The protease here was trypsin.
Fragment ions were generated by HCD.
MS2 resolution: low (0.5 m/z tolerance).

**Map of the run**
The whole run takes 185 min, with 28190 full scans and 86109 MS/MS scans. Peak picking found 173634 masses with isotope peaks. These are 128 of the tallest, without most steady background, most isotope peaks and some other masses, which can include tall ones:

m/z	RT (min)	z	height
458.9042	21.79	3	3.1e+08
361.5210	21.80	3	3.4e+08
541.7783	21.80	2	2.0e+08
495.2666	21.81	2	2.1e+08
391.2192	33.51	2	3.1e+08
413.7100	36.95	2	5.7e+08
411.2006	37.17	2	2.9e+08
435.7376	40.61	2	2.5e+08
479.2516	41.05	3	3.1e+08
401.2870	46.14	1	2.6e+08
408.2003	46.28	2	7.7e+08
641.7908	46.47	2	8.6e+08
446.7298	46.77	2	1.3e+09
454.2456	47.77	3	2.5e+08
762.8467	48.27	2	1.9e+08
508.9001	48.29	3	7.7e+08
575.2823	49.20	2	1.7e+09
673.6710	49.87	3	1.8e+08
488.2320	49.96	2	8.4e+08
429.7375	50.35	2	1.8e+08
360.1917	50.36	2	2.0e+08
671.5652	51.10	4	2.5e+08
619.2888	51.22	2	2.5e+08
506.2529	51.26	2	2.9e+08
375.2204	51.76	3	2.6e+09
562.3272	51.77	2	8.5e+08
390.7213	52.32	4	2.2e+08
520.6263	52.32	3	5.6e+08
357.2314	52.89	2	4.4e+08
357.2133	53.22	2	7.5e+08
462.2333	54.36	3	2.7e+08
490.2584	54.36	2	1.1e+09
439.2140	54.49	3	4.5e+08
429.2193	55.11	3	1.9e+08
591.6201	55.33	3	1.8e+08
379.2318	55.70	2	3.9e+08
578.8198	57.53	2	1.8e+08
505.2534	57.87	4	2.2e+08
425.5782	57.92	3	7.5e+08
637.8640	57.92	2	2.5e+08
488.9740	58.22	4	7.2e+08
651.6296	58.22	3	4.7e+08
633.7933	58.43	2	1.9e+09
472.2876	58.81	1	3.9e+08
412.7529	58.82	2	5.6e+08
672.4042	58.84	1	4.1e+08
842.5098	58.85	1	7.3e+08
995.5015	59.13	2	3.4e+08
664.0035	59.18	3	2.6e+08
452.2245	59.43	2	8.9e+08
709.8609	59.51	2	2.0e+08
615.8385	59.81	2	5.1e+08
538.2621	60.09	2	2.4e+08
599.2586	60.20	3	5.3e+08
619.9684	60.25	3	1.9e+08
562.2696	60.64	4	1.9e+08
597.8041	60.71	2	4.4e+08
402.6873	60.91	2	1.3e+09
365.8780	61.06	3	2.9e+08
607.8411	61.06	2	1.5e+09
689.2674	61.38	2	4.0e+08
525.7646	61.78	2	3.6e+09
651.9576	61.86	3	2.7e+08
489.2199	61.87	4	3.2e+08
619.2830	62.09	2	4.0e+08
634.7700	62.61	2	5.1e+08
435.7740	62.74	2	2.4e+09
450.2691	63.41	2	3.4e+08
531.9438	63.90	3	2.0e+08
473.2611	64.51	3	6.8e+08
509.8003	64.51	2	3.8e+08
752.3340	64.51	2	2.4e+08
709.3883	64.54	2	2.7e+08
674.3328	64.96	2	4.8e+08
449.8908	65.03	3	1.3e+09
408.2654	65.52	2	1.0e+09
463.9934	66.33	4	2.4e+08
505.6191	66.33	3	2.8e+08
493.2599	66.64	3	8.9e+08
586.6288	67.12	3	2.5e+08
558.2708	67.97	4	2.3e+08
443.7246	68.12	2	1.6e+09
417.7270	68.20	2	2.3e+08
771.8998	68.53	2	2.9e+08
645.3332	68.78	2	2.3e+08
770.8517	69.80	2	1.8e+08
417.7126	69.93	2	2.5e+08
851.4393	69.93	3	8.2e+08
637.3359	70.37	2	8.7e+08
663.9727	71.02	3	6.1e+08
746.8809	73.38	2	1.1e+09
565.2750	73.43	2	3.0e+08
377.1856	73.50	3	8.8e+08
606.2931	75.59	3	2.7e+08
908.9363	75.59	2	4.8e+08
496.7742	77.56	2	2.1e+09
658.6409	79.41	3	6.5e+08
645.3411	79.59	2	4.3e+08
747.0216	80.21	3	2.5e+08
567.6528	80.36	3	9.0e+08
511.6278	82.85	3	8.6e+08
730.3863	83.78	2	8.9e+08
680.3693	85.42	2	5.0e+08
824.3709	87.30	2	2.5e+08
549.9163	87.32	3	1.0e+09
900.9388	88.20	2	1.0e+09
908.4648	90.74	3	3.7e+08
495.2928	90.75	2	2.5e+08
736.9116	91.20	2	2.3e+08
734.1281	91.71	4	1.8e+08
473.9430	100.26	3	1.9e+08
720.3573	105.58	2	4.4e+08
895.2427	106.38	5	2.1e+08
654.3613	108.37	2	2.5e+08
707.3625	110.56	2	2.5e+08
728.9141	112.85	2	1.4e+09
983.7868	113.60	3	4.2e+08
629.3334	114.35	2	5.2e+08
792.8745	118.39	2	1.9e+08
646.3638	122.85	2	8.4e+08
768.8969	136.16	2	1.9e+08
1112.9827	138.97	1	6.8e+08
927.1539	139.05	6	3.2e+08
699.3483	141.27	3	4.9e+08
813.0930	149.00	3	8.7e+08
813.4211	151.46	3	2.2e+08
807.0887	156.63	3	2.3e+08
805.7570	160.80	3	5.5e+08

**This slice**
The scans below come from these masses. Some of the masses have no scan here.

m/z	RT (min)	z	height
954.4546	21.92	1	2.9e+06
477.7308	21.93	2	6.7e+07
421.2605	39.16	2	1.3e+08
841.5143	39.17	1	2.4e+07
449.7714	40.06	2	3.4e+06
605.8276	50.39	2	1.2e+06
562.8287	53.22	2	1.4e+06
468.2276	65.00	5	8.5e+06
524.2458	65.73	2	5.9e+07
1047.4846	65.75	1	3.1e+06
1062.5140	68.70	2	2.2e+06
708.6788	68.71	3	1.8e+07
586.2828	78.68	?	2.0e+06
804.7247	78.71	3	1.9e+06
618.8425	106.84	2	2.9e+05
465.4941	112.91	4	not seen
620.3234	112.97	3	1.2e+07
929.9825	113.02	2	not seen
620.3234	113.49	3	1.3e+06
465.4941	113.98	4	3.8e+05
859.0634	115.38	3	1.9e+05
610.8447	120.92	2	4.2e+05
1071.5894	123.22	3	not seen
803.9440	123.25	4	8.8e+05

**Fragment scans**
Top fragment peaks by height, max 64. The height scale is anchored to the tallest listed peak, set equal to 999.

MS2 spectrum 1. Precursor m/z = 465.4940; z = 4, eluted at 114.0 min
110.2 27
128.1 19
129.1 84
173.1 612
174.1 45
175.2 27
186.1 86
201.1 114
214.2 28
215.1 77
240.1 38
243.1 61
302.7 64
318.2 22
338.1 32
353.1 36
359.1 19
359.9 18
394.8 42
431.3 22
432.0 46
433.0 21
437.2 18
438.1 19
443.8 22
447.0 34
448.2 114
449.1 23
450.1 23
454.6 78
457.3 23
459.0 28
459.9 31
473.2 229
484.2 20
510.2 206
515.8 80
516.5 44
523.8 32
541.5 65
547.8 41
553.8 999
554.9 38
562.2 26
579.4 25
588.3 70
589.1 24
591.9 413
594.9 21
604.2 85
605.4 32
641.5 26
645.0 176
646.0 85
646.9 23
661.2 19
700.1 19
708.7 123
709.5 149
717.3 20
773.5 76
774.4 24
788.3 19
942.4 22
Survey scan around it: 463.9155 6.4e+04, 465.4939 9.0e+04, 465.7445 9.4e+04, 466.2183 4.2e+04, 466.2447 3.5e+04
Marked peaks:
338.1,y2+ +YR
604.2,y4+ +HE
717.3,y5+ +L
523.8,y8++ +EEA
588.3,y9++ +E
645.0,y10++ +L
708.7,y11++ +K
473.2,y11+++
773.5,y12++ +E
553.8,y13+++ +L
201.1,b2+ +SL
510.2,y12-H2O+++
173.1,a2+
110.2,immonium H
605.4,y4+ M+1
Candidate peptides:
1. SLLEKLEEEALHEYR [confident]

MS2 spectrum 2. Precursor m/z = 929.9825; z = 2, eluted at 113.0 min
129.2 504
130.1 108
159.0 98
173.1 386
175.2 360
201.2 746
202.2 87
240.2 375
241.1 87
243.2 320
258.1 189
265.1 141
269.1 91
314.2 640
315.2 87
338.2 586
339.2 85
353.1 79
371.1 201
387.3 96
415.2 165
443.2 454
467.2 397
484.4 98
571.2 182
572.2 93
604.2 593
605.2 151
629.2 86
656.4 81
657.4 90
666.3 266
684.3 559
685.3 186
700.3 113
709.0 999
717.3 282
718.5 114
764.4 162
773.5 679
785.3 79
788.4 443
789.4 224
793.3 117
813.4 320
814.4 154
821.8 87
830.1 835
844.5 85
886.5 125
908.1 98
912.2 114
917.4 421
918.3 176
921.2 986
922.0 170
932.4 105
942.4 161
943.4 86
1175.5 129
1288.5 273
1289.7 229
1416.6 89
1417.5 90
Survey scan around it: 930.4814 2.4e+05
Same neutral mass as scan 1, at another charge. Recurring here: scan 1's b2+, y2+, y4+, y5+, y11++ and y12++.
Marked peaks:
175.2,y1+ +R
338.2,y2+ +Y
467.2,y3+ +E
604.2,y4+ +H
717.3,y5+ +L
788.4,y6+ +A
917.4,y7+ +E
1175.5,y9+ +EE
1288.5,y10+ +L
1416.6,y11+ +K
709.0,y11++
773.5,y12++ +E
830.1,y13++ +L
886.5,y14++ +L
201.2,b2+ +SL
314.2,b3+ +L
443.2,b4+ +E
571.2,b5+ +K
684.3,b6+ +L
813.4,b7+ +E
942.4,b8+ +E
700.3,y5-NH3+
666.3,b6-H2O+
173.1,a2+
415.2,a4+
656.4,a6+
785.3,a7+
921.2,parent-H2O++
605.2,y4+ M+1
685.3,b6+ M+1
718.5,y5+ M+1
789.4,y6+ M+1
814.4,b7+ M+1
918.3,y7+ M+1
943.4,b8+ M+1
1289.7,y10+ M+1
1417.5,y11+ M+1
Candidate peptides:
1. SLLEKLEEEALHEYR [confident]

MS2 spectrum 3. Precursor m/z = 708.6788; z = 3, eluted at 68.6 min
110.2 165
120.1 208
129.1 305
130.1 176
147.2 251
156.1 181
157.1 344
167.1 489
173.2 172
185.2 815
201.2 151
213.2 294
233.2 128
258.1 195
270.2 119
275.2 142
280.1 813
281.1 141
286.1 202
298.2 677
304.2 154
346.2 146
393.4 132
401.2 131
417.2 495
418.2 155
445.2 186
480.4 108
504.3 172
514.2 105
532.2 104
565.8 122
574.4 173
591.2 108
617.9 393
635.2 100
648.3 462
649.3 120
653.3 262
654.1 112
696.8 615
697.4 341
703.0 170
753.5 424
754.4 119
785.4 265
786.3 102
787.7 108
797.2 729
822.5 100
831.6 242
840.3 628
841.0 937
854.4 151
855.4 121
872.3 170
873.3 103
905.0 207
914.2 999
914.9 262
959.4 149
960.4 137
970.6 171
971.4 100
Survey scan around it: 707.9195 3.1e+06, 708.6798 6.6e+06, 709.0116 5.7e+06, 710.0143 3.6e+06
Marked peaks:
147.2,y1+ +K
275.2,y2+ +Q
346.2,y3+ +A
417.2,y4+ +A
504.3,y5+ +S
591.2,y6+ +S
648.3,y7+ +G
785.4,y8+ +H
393.4,y8++
959.4,y10+ +SS
617.9,y13++ +SST
653.3,y14++ +A
696.8,y15++ +S
753.5,y16++ +L
797.2,y17++ +S
840.3,y18++ +S
914.2,y19++ +F
970.6,y20++ +L
185.2,b2+ +PS
298.2,b3+ +L
445.2,b4+ +F
532.2,b5+ +S
129.1,y1-H2O+
258.1,y2-NH3+
167.1,b2-H2O+
280.1,b3-H2O+
157.1,a2+
270.2,a3+
574.4,y12++ or b12-H2O++
854.4,b18++ or y9-H2O+
703.0,parent-H2O+++
110.2,immonium H
120.1,immonium F
418.2,y4+ M+1
649.3,y7+ M+1
786.3,y8+ M+1
Candidate peptides:
1. PSLFSSLSASSTSSHGSSAAQK [confident]

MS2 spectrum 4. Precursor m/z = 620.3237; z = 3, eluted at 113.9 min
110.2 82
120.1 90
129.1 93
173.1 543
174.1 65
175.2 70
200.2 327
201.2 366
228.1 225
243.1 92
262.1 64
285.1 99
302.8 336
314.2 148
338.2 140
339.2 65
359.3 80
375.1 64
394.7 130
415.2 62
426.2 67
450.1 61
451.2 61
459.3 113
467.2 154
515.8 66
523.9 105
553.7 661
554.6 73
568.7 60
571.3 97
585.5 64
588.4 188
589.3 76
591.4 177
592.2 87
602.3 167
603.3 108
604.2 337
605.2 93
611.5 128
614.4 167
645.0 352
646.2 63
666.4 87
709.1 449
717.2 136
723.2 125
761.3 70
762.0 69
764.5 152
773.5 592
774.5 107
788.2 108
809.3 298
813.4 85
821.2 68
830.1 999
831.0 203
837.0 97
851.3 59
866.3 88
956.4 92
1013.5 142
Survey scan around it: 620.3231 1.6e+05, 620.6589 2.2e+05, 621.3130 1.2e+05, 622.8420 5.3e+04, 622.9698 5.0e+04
The same neutral mass as scan 2, in a different charge state. The peaks in common include scan 2's b7+, y1+, y2+, y3+, y4+, y11++, y12++ and y13++.
Marked peaks:
175.2,y1+ +R
338.2,y2+ +Y
467.2,y3+ +E
604.2,y4+ +H
302.8,y4++
359.3,y5++ +L
394.7,y6++ +A
459.3,y7++ +E
523.9,y8++ +E
588.4,y9++ +E
645.0,y10++ +L
709.1,y11++ +K
773.5,y12++ +E
830.1,y13++ +L
553.7,y13+++
591.4,y14+++ +L
201.2,b2+ +SL
314.2,b3+ +L
571.3,b5+ +EK
813.4,b7+ +LE
761.3,b13++
764.5,y12-H2O++
666.4,b6-H2O+
173.1,a2+
415.2,a4+
614.4,parent-H2O+++
110.2,immonium H
605.2,y4+ M+1
Candidate peptides:
1. SLLEKLEEEALHEYR [confident]

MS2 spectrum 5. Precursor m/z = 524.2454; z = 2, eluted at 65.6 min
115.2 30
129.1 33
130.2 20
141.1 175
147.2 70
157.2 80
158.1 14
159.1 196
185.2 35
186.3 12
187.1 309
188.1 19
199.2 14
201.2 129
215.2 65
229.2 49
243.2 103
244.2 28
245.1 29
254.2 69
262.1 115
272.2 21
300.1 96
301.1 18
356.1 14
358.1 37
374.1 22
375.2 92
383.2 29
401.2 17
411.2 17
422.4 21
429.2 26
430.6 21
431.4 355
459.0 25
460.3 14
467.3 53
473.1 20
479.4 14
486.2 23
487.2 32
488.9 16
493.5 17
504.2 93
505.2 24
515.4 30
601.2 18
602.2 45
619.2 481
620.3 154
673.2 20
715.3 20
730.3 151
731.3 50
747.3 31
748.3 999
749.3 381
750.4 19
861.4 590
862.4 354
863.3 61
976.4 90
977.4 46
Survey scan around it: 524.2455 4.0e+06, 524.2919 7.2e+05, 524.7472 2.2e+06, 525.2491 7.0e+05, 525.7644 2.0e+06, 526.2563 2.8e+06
Marked peaks:
147.2,y1+ +K
262.1,y2+ +D
375.2,y3+ +L
504.2,y4+ +E
619.2,y5+ +D
748.3,y6+ +E
861.4,y7+ +I
431.4,y7++
976.4,y8+ +D
187.1,b2+ +AD
300.1,b3+ +I
429.2,b4+ +E
673.2,b6+ +DE
129.1,y1-H2O+
245.1,y2-NH3+
358.1,y3-NH3+
486.2,y4-H2O+
487.2,y4-NH3+
601.2,y5-H2O+
602.2,y5-NH3+
730.3,y6-H2O+
159.1,a2+
272.2,a3+
515.4,parent-H2O++
505.2,y4+ M+1
620.3,y5+ M+1
749.3,y6+ M+1
862.4,y7+ M+1
977.4,y8+ M+1
Candidate peptides:
1. ADIEDELDK [confident]

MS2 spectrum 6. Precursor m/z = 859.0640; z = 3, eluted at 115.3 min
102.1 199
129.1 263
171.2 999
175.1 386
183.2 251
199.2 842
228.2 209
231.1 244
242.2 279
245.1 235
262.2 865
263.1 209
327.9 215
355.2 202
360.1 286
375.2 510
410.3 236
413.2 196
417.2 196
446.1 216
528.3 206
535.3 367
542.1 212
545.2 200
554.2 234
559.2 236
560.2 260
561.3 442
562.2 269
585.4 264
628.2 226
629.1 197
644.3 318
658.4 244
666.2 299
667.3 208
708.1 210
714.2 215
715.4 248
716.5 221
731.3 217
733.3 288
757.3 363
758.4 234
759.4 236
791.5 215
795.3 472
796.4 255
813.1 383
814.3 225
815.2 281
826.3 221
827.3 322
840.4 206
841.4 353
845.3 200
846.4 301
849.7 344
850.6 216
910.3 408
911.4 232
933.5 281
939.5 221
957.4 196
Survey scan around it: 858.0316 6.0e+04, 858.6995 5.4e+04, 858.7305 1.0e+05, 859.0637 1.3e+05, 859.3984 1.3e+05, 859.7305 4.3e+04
Marked peaks:
175.1,y1+ +R
262.2,y2+ +S
375.2,y3+ +L
561.3,y4+ +W
795.3,y6+ +SM(ox)
910.3,y7+ +D
199.2,b2+ +VV
644.3,b6+
757.3,b7+ +L
827.3,b8-NH3+
939.5,b9-H2O+
585.4,b11-H2O++
171.2,a2+
796.4,y6+ M+1
911.4,y7+ M+1
Candidate peptides:
1. VVEGMQLSLTEESSSSDSM(ox)WLSR at M+1 [confident]

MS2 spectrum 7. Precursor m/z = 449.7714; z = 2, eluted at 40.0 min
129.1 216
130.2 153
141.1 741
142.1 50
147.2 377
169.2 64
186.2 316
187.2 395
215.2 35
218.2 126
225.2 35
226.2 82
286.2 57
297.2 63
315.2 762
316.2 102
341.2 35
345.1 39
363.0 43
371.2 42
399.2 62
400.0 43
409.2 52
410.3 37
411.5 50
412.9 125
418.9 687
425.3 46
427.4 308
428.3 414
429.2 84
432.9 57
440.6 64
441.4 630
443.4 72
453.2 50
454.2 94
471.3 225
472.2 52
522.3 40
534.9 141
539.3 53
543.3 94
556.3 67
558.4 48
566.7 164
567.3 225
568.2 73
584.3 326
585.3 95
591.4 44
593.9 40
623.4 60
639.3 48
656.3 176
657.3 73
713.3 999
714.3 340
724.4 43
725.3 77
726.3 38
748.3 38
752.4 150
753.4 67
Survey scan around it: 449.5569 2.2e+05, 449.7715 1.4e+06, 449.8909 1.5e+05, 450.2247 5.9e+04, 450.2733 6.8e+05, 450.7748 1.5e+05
Marked peaks:
147.2,y1+ +K
218.2,y2+ +A
315.2,y3+ +P
428.3,y4+ +I
543.3,y5+ +D
656.3,y6+ +L
713.3,y7+ +G
186.2,b1+ +(cam)-K
471.3,b4+ +GLD
584.3,b5+ +I
752.4,b7+ +PA
129.1,y1-H2O+
297.2,y3-H2O+
225.2,b2-H2O+
226.2,b2-NH3+
453.2,b4-H2O+
454.2,b4-NH3+
567.3,b5-NH3+
215.2,a2+
429.2,y4+ M+1
472.2,b4+ M+1
568.2,b5-NH3+ M+1
585.3,b5+ M+1
657.3,y6+ M+1
714.3,y7+ M+1
753.4,b7+ M+1
Candidate peptides:
1. (cam)-KGLDIPAK [possible]
2. K(cam)GLDIPAK [unlikely]
The peaks do not settle the modification site.

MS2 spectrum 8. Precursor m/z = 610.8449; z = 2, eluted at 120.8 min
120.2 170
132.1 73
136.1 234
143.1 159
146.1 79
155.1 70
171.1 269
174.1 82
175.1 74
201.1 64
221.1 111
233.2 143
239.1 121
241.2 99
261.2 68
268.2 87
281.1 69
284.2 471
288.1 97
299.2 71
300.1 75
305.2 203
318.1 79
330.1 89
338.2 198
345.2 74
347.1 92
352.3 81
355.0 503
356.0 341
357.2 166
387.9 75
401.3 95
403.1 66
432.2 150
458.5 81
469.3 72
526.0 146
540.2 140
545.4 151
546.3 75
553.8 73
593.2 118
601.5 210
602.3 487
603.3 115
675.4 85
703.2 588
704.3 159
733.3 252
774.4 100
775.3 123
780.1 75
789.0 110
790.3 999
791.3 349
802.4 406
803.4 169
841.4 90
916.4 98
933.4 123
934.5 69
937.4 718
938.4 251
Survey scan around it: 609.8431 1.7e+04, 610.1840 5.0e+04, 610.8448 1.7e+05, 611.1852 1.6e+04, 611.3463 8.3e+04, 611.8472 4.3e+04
Marked peaks:
175.1,y1+ +R
288.1,y2+ +I
345.2,y3+ +G
432.2,y4+ +S
545.4,y5+ +L
602.3,y6+ +G
733.3,y7+ +M
790.3,y8+ +G
937.4,y9+ +F
469.3,y9++
526.0,y10++ +L
171.1,b2+ +GL
284.2,b3+ +L
933.4,b10+
143.1,a2+
403.1,a4+
120.2,immonium F
603.3,y6+ M+1
791.3,y8+ M+1
934.5,b10+ M+1
938.4,y9+ M+1
Candidate peptides:
1. GLLFGMGLSGIR [confident]

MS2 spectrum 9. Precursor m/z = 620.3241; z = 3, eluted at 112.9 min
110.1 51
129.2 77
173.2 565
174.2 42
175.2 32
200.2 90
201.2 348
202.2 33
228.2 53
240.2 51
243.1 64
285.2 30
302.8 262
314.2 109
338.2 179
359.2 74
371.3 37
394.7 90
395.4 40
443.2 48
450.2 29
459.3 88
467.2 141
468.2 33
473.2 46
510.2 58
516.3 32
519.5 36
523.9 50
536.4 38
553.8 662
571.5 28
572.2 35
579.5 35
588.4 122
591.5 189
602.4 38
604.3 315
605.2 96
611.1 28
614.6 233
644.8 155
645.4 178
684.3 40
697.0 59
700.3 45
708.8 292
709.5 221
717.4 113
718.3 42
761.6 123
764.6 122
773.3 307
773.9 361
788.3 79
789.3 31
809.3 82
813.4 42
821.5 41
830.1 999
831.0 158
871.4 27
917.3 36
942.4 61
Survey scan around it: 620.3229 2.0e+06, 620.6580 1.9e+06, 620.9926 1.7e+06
The same neutral mass as scan 2, in a different charge state and at about the same time. Shared peaks include that scan's y2+, y3+, y4+, y5+, y6+, y11++, y12++ and y13++.
Marked peaks:
338.2,y2+ +YR
467.2,y3+ +E
604.3,y4+ +H
302.8,y4++
717.4,y5+ +L
359.2,y5++
788.3,y6+ +A
394.7,y6++
459.3,y7++ +E
523.9,y8++ +E
588.4,y9++ +E
644.8,y10++ +L
708.8,y11++ +K
773.3,y12++ +E
830.1,y13++ +L
553.8,y13+++
591.5,y14+++ +L
201.2,b2+ +SL
314.2,b3+ +L
443.2,b4+ +E
571.5,b5+ +K
684.3,b6+ +L
813.4,b7+ +E
536.4,b9++ +EE
697.0,b12++ +ALH
761.6,b13++ +E
764.6,y12-H2O++
173.2,a2+
614.6,parent-H2O+++
110.1,immonium H
468.2,y3+ M+1
605.2,y4+ M+1
718.3,y5+ M+1
789.3,y6+ M+1
Candidate peptides:
1. SLLEKLEEEALHEYR [confident]

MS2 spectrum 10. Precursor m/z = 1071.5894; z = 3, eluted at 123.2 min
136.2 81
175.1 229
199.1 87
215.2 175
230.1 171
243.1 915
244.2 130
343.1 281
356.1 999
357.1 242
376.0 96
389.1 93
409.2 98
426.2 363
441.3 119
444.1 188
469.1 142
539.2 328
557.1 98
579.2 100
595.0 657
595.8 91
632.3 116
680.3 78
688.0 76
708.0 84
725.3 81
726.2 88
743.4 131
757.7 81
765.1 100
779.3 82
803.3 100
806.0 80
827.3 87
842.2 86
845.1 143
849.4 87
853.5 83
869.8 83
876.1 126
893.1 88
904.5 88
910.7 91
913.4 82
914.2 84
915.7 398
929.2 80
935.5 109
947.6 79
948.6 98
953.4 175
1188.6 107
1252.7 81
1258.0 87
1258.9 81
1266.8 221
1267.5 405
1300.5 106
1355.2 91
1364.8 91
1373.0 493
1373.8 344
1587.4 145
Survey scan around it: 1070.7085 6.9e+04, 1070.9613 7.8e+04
Marked peaks:
175.1,y1+ +R
632.3,y5+
1188.6,y11+
595.0,y11++
935.5,y18++
1266.8,y24++
845.1,y24+++
1373.0,y26++ +PD
915.7,y26+++
953.4,y27+++ +L
243.1,b2+ +LE
356.1,b3+ +L
469.1,b4+ +L
869.8,b16++
215.2,a2+
441.3,a4+
357.1,b3+ M+1
Candidate peptides:
1. LELLPDPLLRPSPLLATGQPAGSEDLTKDR [probable]

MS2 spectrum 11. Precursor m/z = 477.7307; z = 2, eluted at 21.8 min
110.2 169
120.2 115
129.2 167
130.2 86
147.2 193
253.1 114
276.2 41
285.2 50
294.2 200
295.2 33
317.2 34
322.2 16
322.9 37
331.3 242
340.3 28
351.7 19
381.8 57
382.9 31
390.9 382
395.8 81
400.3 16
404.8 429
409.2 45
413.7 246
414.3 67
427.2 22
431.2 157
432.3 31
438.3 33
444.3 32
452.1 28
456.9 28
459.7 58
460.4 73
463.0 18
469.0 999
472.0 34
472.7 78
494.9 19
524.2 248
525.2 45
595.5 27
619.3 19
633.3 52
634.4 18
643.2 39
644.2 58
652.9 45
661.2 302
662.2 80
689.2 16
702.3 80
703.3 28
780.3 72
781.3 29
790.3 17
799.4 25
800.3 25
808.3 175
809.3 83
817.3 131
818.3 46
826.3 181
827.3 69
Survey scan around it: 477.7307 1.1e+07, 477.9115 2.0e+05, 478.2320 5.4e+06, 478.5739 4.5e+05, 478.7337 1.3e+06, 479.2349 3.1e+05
Marked peaks:
147.2,y1+ +K
294.2,y2+ +F
431.2,y3+ +H
702.3,y5+ +RD
817.3,y6+ +D
253.1,b2+ +HD
524.2,b4+ +RD
661.2,b5+ +H
331.3,b5++
808.3,b6+ +F
404.8,b6++
276.2,y2-H2O+
799.4,y6-H2O+
643.2,b5-H2O+
644.2,b5-NH3+
790.3,b6-H2O+
633.3,a5+
780.3,a6+
469.0,parent-H2O++
120.2,immonium F
432.3,y3+ M+1
525.2,b4+ M+1
662.2,b5+ M+1
703.3,y5+ M+1
809.3,b6+ M+1
818.3,y6+ M+1
Candidate peptides:
1. HDRDHFK [confident]

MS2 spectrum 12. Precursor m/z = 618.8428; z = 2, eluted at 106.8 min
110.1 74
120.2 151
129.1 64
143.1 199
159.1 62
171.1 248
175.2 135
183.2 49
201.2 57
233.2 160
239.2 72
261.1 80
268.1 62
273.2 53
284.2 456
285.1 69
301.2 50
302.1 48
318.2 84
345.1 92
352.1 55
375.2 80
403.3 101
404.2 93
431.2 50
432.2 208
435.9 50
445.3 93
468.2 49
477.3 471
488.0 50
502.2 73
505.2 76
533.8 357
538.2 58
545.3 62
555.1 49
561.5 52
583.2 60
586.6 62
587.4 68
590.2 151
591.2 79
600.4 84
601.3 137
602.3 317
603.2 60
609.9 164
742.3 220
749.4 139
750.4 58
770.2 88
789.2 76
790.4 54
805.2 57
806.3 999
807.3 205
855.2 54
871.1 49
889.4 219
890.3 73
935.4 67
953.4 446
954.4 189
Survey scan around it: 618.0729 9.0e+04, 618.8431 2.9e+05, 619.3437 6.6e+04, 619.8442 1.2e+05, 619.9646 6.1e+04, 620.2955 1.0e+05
Against scan 8, this peptide measures about 16.00 Da heavier. Shared peaks include scan 8's b2+, b3+, y1+, y3+, y4+, y5+ and y6+. Moved by the same mass, divided by the ion's charge: that scan's y7+ to 749.4, y8+ to 806.3, y9+ to 953.4, y9++ to 477.3, y10++ to 533.8.
Marked peaks:
175.2,y1+ +R
345.1,y3+ +GI
432.2,y4+ +S
545.3,y5+ +L
602.3,y6+ +G
749.4,y7+ +M(ox)
375.2,y7++
806.3,y8+ +G
953.4,y9+ +F
477.3,y9++
533.8,y10++ +L
590.2,y11++ +L
171.1,b2+ +GL
284.2,b3+ +L
431.2,b4+ +F
935.4,y9-H2O+
143.1,a2+
403.3,a4+
609.9,parent-H2O++
120.2,immonium F
603.2,y6+ M+1
750.4,y7+ M+1
807.3,y8+ M+1
954.4,y9+ M+1
Candidate peptides:
1. GLLFGM(ox)GLSGIR [confident]

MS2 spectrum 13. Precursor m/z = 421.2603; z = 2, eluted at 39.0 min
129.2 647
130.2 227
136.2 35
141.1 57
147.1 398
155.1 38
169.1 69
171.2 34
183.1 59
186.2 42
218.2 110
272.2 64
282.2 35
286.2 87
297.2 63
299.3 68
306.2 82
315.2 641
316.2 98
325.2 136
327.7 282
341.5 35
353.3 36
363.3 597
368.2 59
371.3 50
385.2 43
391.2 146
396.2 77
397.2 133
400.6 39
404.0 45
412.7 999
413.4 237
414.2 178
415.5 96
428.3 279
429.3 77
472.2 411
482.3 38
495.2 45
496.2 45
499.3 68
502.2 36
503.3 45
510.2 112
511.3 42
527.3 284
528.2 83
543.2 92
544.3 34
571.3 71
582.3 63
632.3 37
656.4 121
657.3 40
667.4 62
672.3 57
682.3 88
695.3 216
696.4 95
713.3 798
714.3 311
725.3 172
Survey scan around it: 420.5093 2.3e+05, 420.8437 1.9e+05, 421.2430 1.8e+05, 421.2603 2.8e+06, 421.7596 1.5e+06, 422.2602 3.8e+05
Marked peaks:
147.1,y1+ +K
218.2,y2+ +A
315.2,y3+ +P
428.3,y4+ +I
543.2,y5+ +D
272.2,y5++
656.4,y6+ +L
713.3,y7+ +G
186.2,b2+ +KG
299.3,b3+ +L
414.2,b4+ +D
527.3,b5+ +I
695.3,b7+ +PA
297.2,y3-H2O+
169.1,b2-NH3+
282.2,b3-NH3+
396.2,b4-H2O+
397.2,b4-NH3+
510.2,b5-NH3+
499.3,a5+
412.7,parent-H2O++
429.3,y4+ M+1
511.3,b5-NH3+ M+1
528.2,b5+ M+1
544.3,y5+ M+1
657.3,y6+ M+1
714.3,y7+ M+1
Candidate peptides:
1. KGLDIPAK [confident]

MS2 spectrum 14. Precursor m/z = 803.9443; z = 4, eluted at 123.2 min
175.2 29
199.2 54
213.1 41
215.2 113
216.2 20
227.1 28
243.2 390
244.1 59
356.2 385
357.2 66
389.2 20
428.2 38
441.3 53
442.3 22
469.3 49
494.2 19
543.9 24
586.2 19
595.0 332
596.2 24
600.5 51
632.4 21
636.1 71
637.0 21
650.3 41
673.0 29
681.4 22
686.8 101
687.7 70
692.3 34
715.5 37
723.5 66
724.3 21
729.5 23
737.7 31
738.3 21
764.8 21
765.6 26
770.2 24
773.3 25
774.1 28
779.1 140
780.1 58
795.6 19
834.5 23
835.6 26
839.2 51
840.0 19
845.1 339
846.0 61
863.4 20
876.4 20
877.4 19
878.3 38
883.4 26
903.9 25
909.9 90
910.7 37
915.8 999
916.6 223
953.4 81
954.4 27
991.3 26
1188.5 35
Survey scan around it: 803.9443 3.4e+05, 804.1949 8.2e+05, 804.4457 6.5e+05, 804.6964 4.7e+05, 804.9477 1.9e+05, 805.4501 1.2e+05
The same neutral mass as scan 10, in a different charge state and at about the same time. Recurring here: that scan's b4+, y1+, y5+, y11+, y11++, y24+++, y26+++ and y27+++.
Marked peaks:
175.2,y1+ +R
632.4,y5+
876.4,y7+ +ED
1188.5,y11+
595.0,y11++
773.3,y15++
845.1,y24+++
915.8,y26+++ +PD
953.4,y27+++ +L
243.2,b2+ +LE
356.2,b3+ +L
469.3,b4+ +L
681.4,b6+ +PD
834.5,b15++
215.2,a2+
909.9,y26-H2O+++ or y26-NH3+++
357.2,b3+ M+1
Candidate peptides:
1. LELLPDPLLRPSPLLATGQPAGSEDLTKDR [probable]

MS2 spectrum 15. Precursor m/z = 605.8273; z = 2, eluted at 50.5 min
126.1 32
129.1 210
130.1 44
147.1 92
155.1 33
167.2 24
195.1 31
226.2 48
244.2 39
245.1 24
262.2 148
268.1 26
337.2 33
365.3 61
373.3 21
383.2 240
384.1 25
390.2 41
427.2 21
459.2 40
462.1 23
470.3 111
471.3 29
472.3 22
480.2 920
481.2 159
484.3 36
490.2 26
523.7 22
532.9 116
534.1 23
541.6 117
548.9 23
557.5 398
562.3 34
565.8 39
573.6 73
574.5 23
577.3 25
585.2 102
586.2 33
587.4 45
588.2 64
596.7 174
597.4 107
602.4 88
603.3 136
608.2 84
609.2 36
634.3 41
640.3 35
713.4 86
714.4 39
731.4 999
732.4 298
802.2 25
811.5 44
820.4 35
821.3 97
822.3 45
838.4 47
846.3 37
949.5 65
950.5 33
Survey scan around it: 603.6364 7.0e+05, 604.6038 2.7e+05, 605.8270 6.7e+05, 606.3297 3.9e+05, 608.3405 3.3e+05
Marked peaks:
147.1,y1+ +K
262.2,y2+ +D
390.2,y3+ +K
634.3,y5+ +PF
731.4,y6+ +P
846.3,y7+ +D
557.5,y10++ +PGL
195.1,b2+ +PP
365.3,b4+ +GL
480.2,b5+ +D
577.3,b6+ +P
821.3,b8+ +PF
949.5,b9+ +K
532.9,b10++ +D
129.1,y1-H2O+
244.2,y2-H2O+
713.4,y6-H2O+
462.1,b5-H2O+
167.2,a2+
337.2,a4+
596.7,parent-H2O++
481.2,b5+ M+1
732.4,y6+ M+1
822.3,b8+ M+1
950.5,b9+ M+1
Candidate peptides:
1. PPGLDPPFKDK [confident]

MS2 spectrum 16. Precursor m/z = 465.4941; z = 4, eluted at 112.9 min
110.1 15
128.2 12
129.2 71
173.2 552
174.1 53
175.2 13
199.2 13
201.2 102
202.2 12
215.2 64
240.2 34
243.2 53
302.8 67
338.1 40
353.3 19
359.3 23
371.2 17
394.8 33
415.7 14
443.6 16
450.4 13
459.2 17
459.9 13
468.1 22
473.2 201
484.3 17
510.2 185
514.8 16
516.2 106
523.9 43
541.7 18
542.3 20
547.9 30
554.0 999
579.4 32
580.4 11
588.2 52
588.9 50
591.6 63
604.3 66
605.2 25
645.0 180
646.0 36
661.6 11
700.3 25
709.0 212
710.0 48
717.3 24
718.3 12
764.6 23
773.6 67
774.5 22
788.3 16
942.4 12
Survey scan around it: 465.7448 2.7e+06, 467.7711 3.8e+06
Same precursor as scan 1. Shared peaks include that scan's y5+, y8++, y9++, y10++, y11++, y11+++, y12++ and y13+++.
Marked peaks:
338.1,y2+ +YR
604.3,y4+ +HE
302.8,y4++
717.3,y5+ +L
359.3,y5++
394.8,y6++ +A
523.9,y8++ +EE
588.2,y9++ +E
645.0,y10++ +L
709.0,y11++ +K
473.2,y11+++
773.6,y12++ +E
516.2,y12+++
554.0,y13+++ +L
201.2,b2+ +SL
173.2,a2+
605.2,y4+ M+1
718.3,y5+ M+1
Candidate peptides:
1. SLLEKLEEEALHEYR [confident]

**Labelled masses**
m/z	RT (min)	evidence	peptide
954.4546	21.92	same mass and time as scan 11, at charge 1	HDRDHFK
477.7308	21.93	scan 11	HDRDHFK
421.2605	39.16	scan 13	KGLDIPAK
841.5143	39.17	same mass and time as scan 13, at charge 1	KGLDIPAK
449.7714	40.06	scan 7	(cam)-KGLDIPAK (site uncertain)
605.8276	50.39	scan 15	PPGLDPPFKDK
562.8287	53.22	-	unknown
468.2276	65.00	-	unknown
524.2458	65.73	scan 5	ADIEDELDK
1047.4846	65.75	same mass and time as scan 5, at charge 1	ADIEDELDK
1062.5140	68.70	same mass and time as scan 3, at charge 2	PSLFSSLSASSTSSHGSSAAQK
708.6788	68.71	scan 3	PSLFSSLSASSTSSHGSSAAQK
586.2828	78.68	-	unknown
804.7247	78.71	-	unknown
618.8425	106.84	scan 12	GLLFGM(ox)GLSGIR
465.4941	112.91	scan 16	SLLEKLEEEALHEYR
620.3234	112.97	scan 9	SLLEKLEEEALHEYR
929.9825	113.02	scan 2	SLLEKLEEEALHEYR
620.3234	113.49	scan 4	SLLEKLEEEALHEYR
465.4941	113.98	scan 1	SLLEKLEEEALHEYR
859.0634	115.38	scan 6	VVEGMQLSLTEESSSSDSM(ox)WLSR at M+1
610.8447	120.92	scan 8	GLLFGMGLSGIR
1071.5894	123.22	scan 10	LELLPDPLLRPSPLLATGQPAGSEDLTKDR
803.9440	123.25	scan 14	LELLPDPLLRPSPLLATGQPAGSEDLTKDR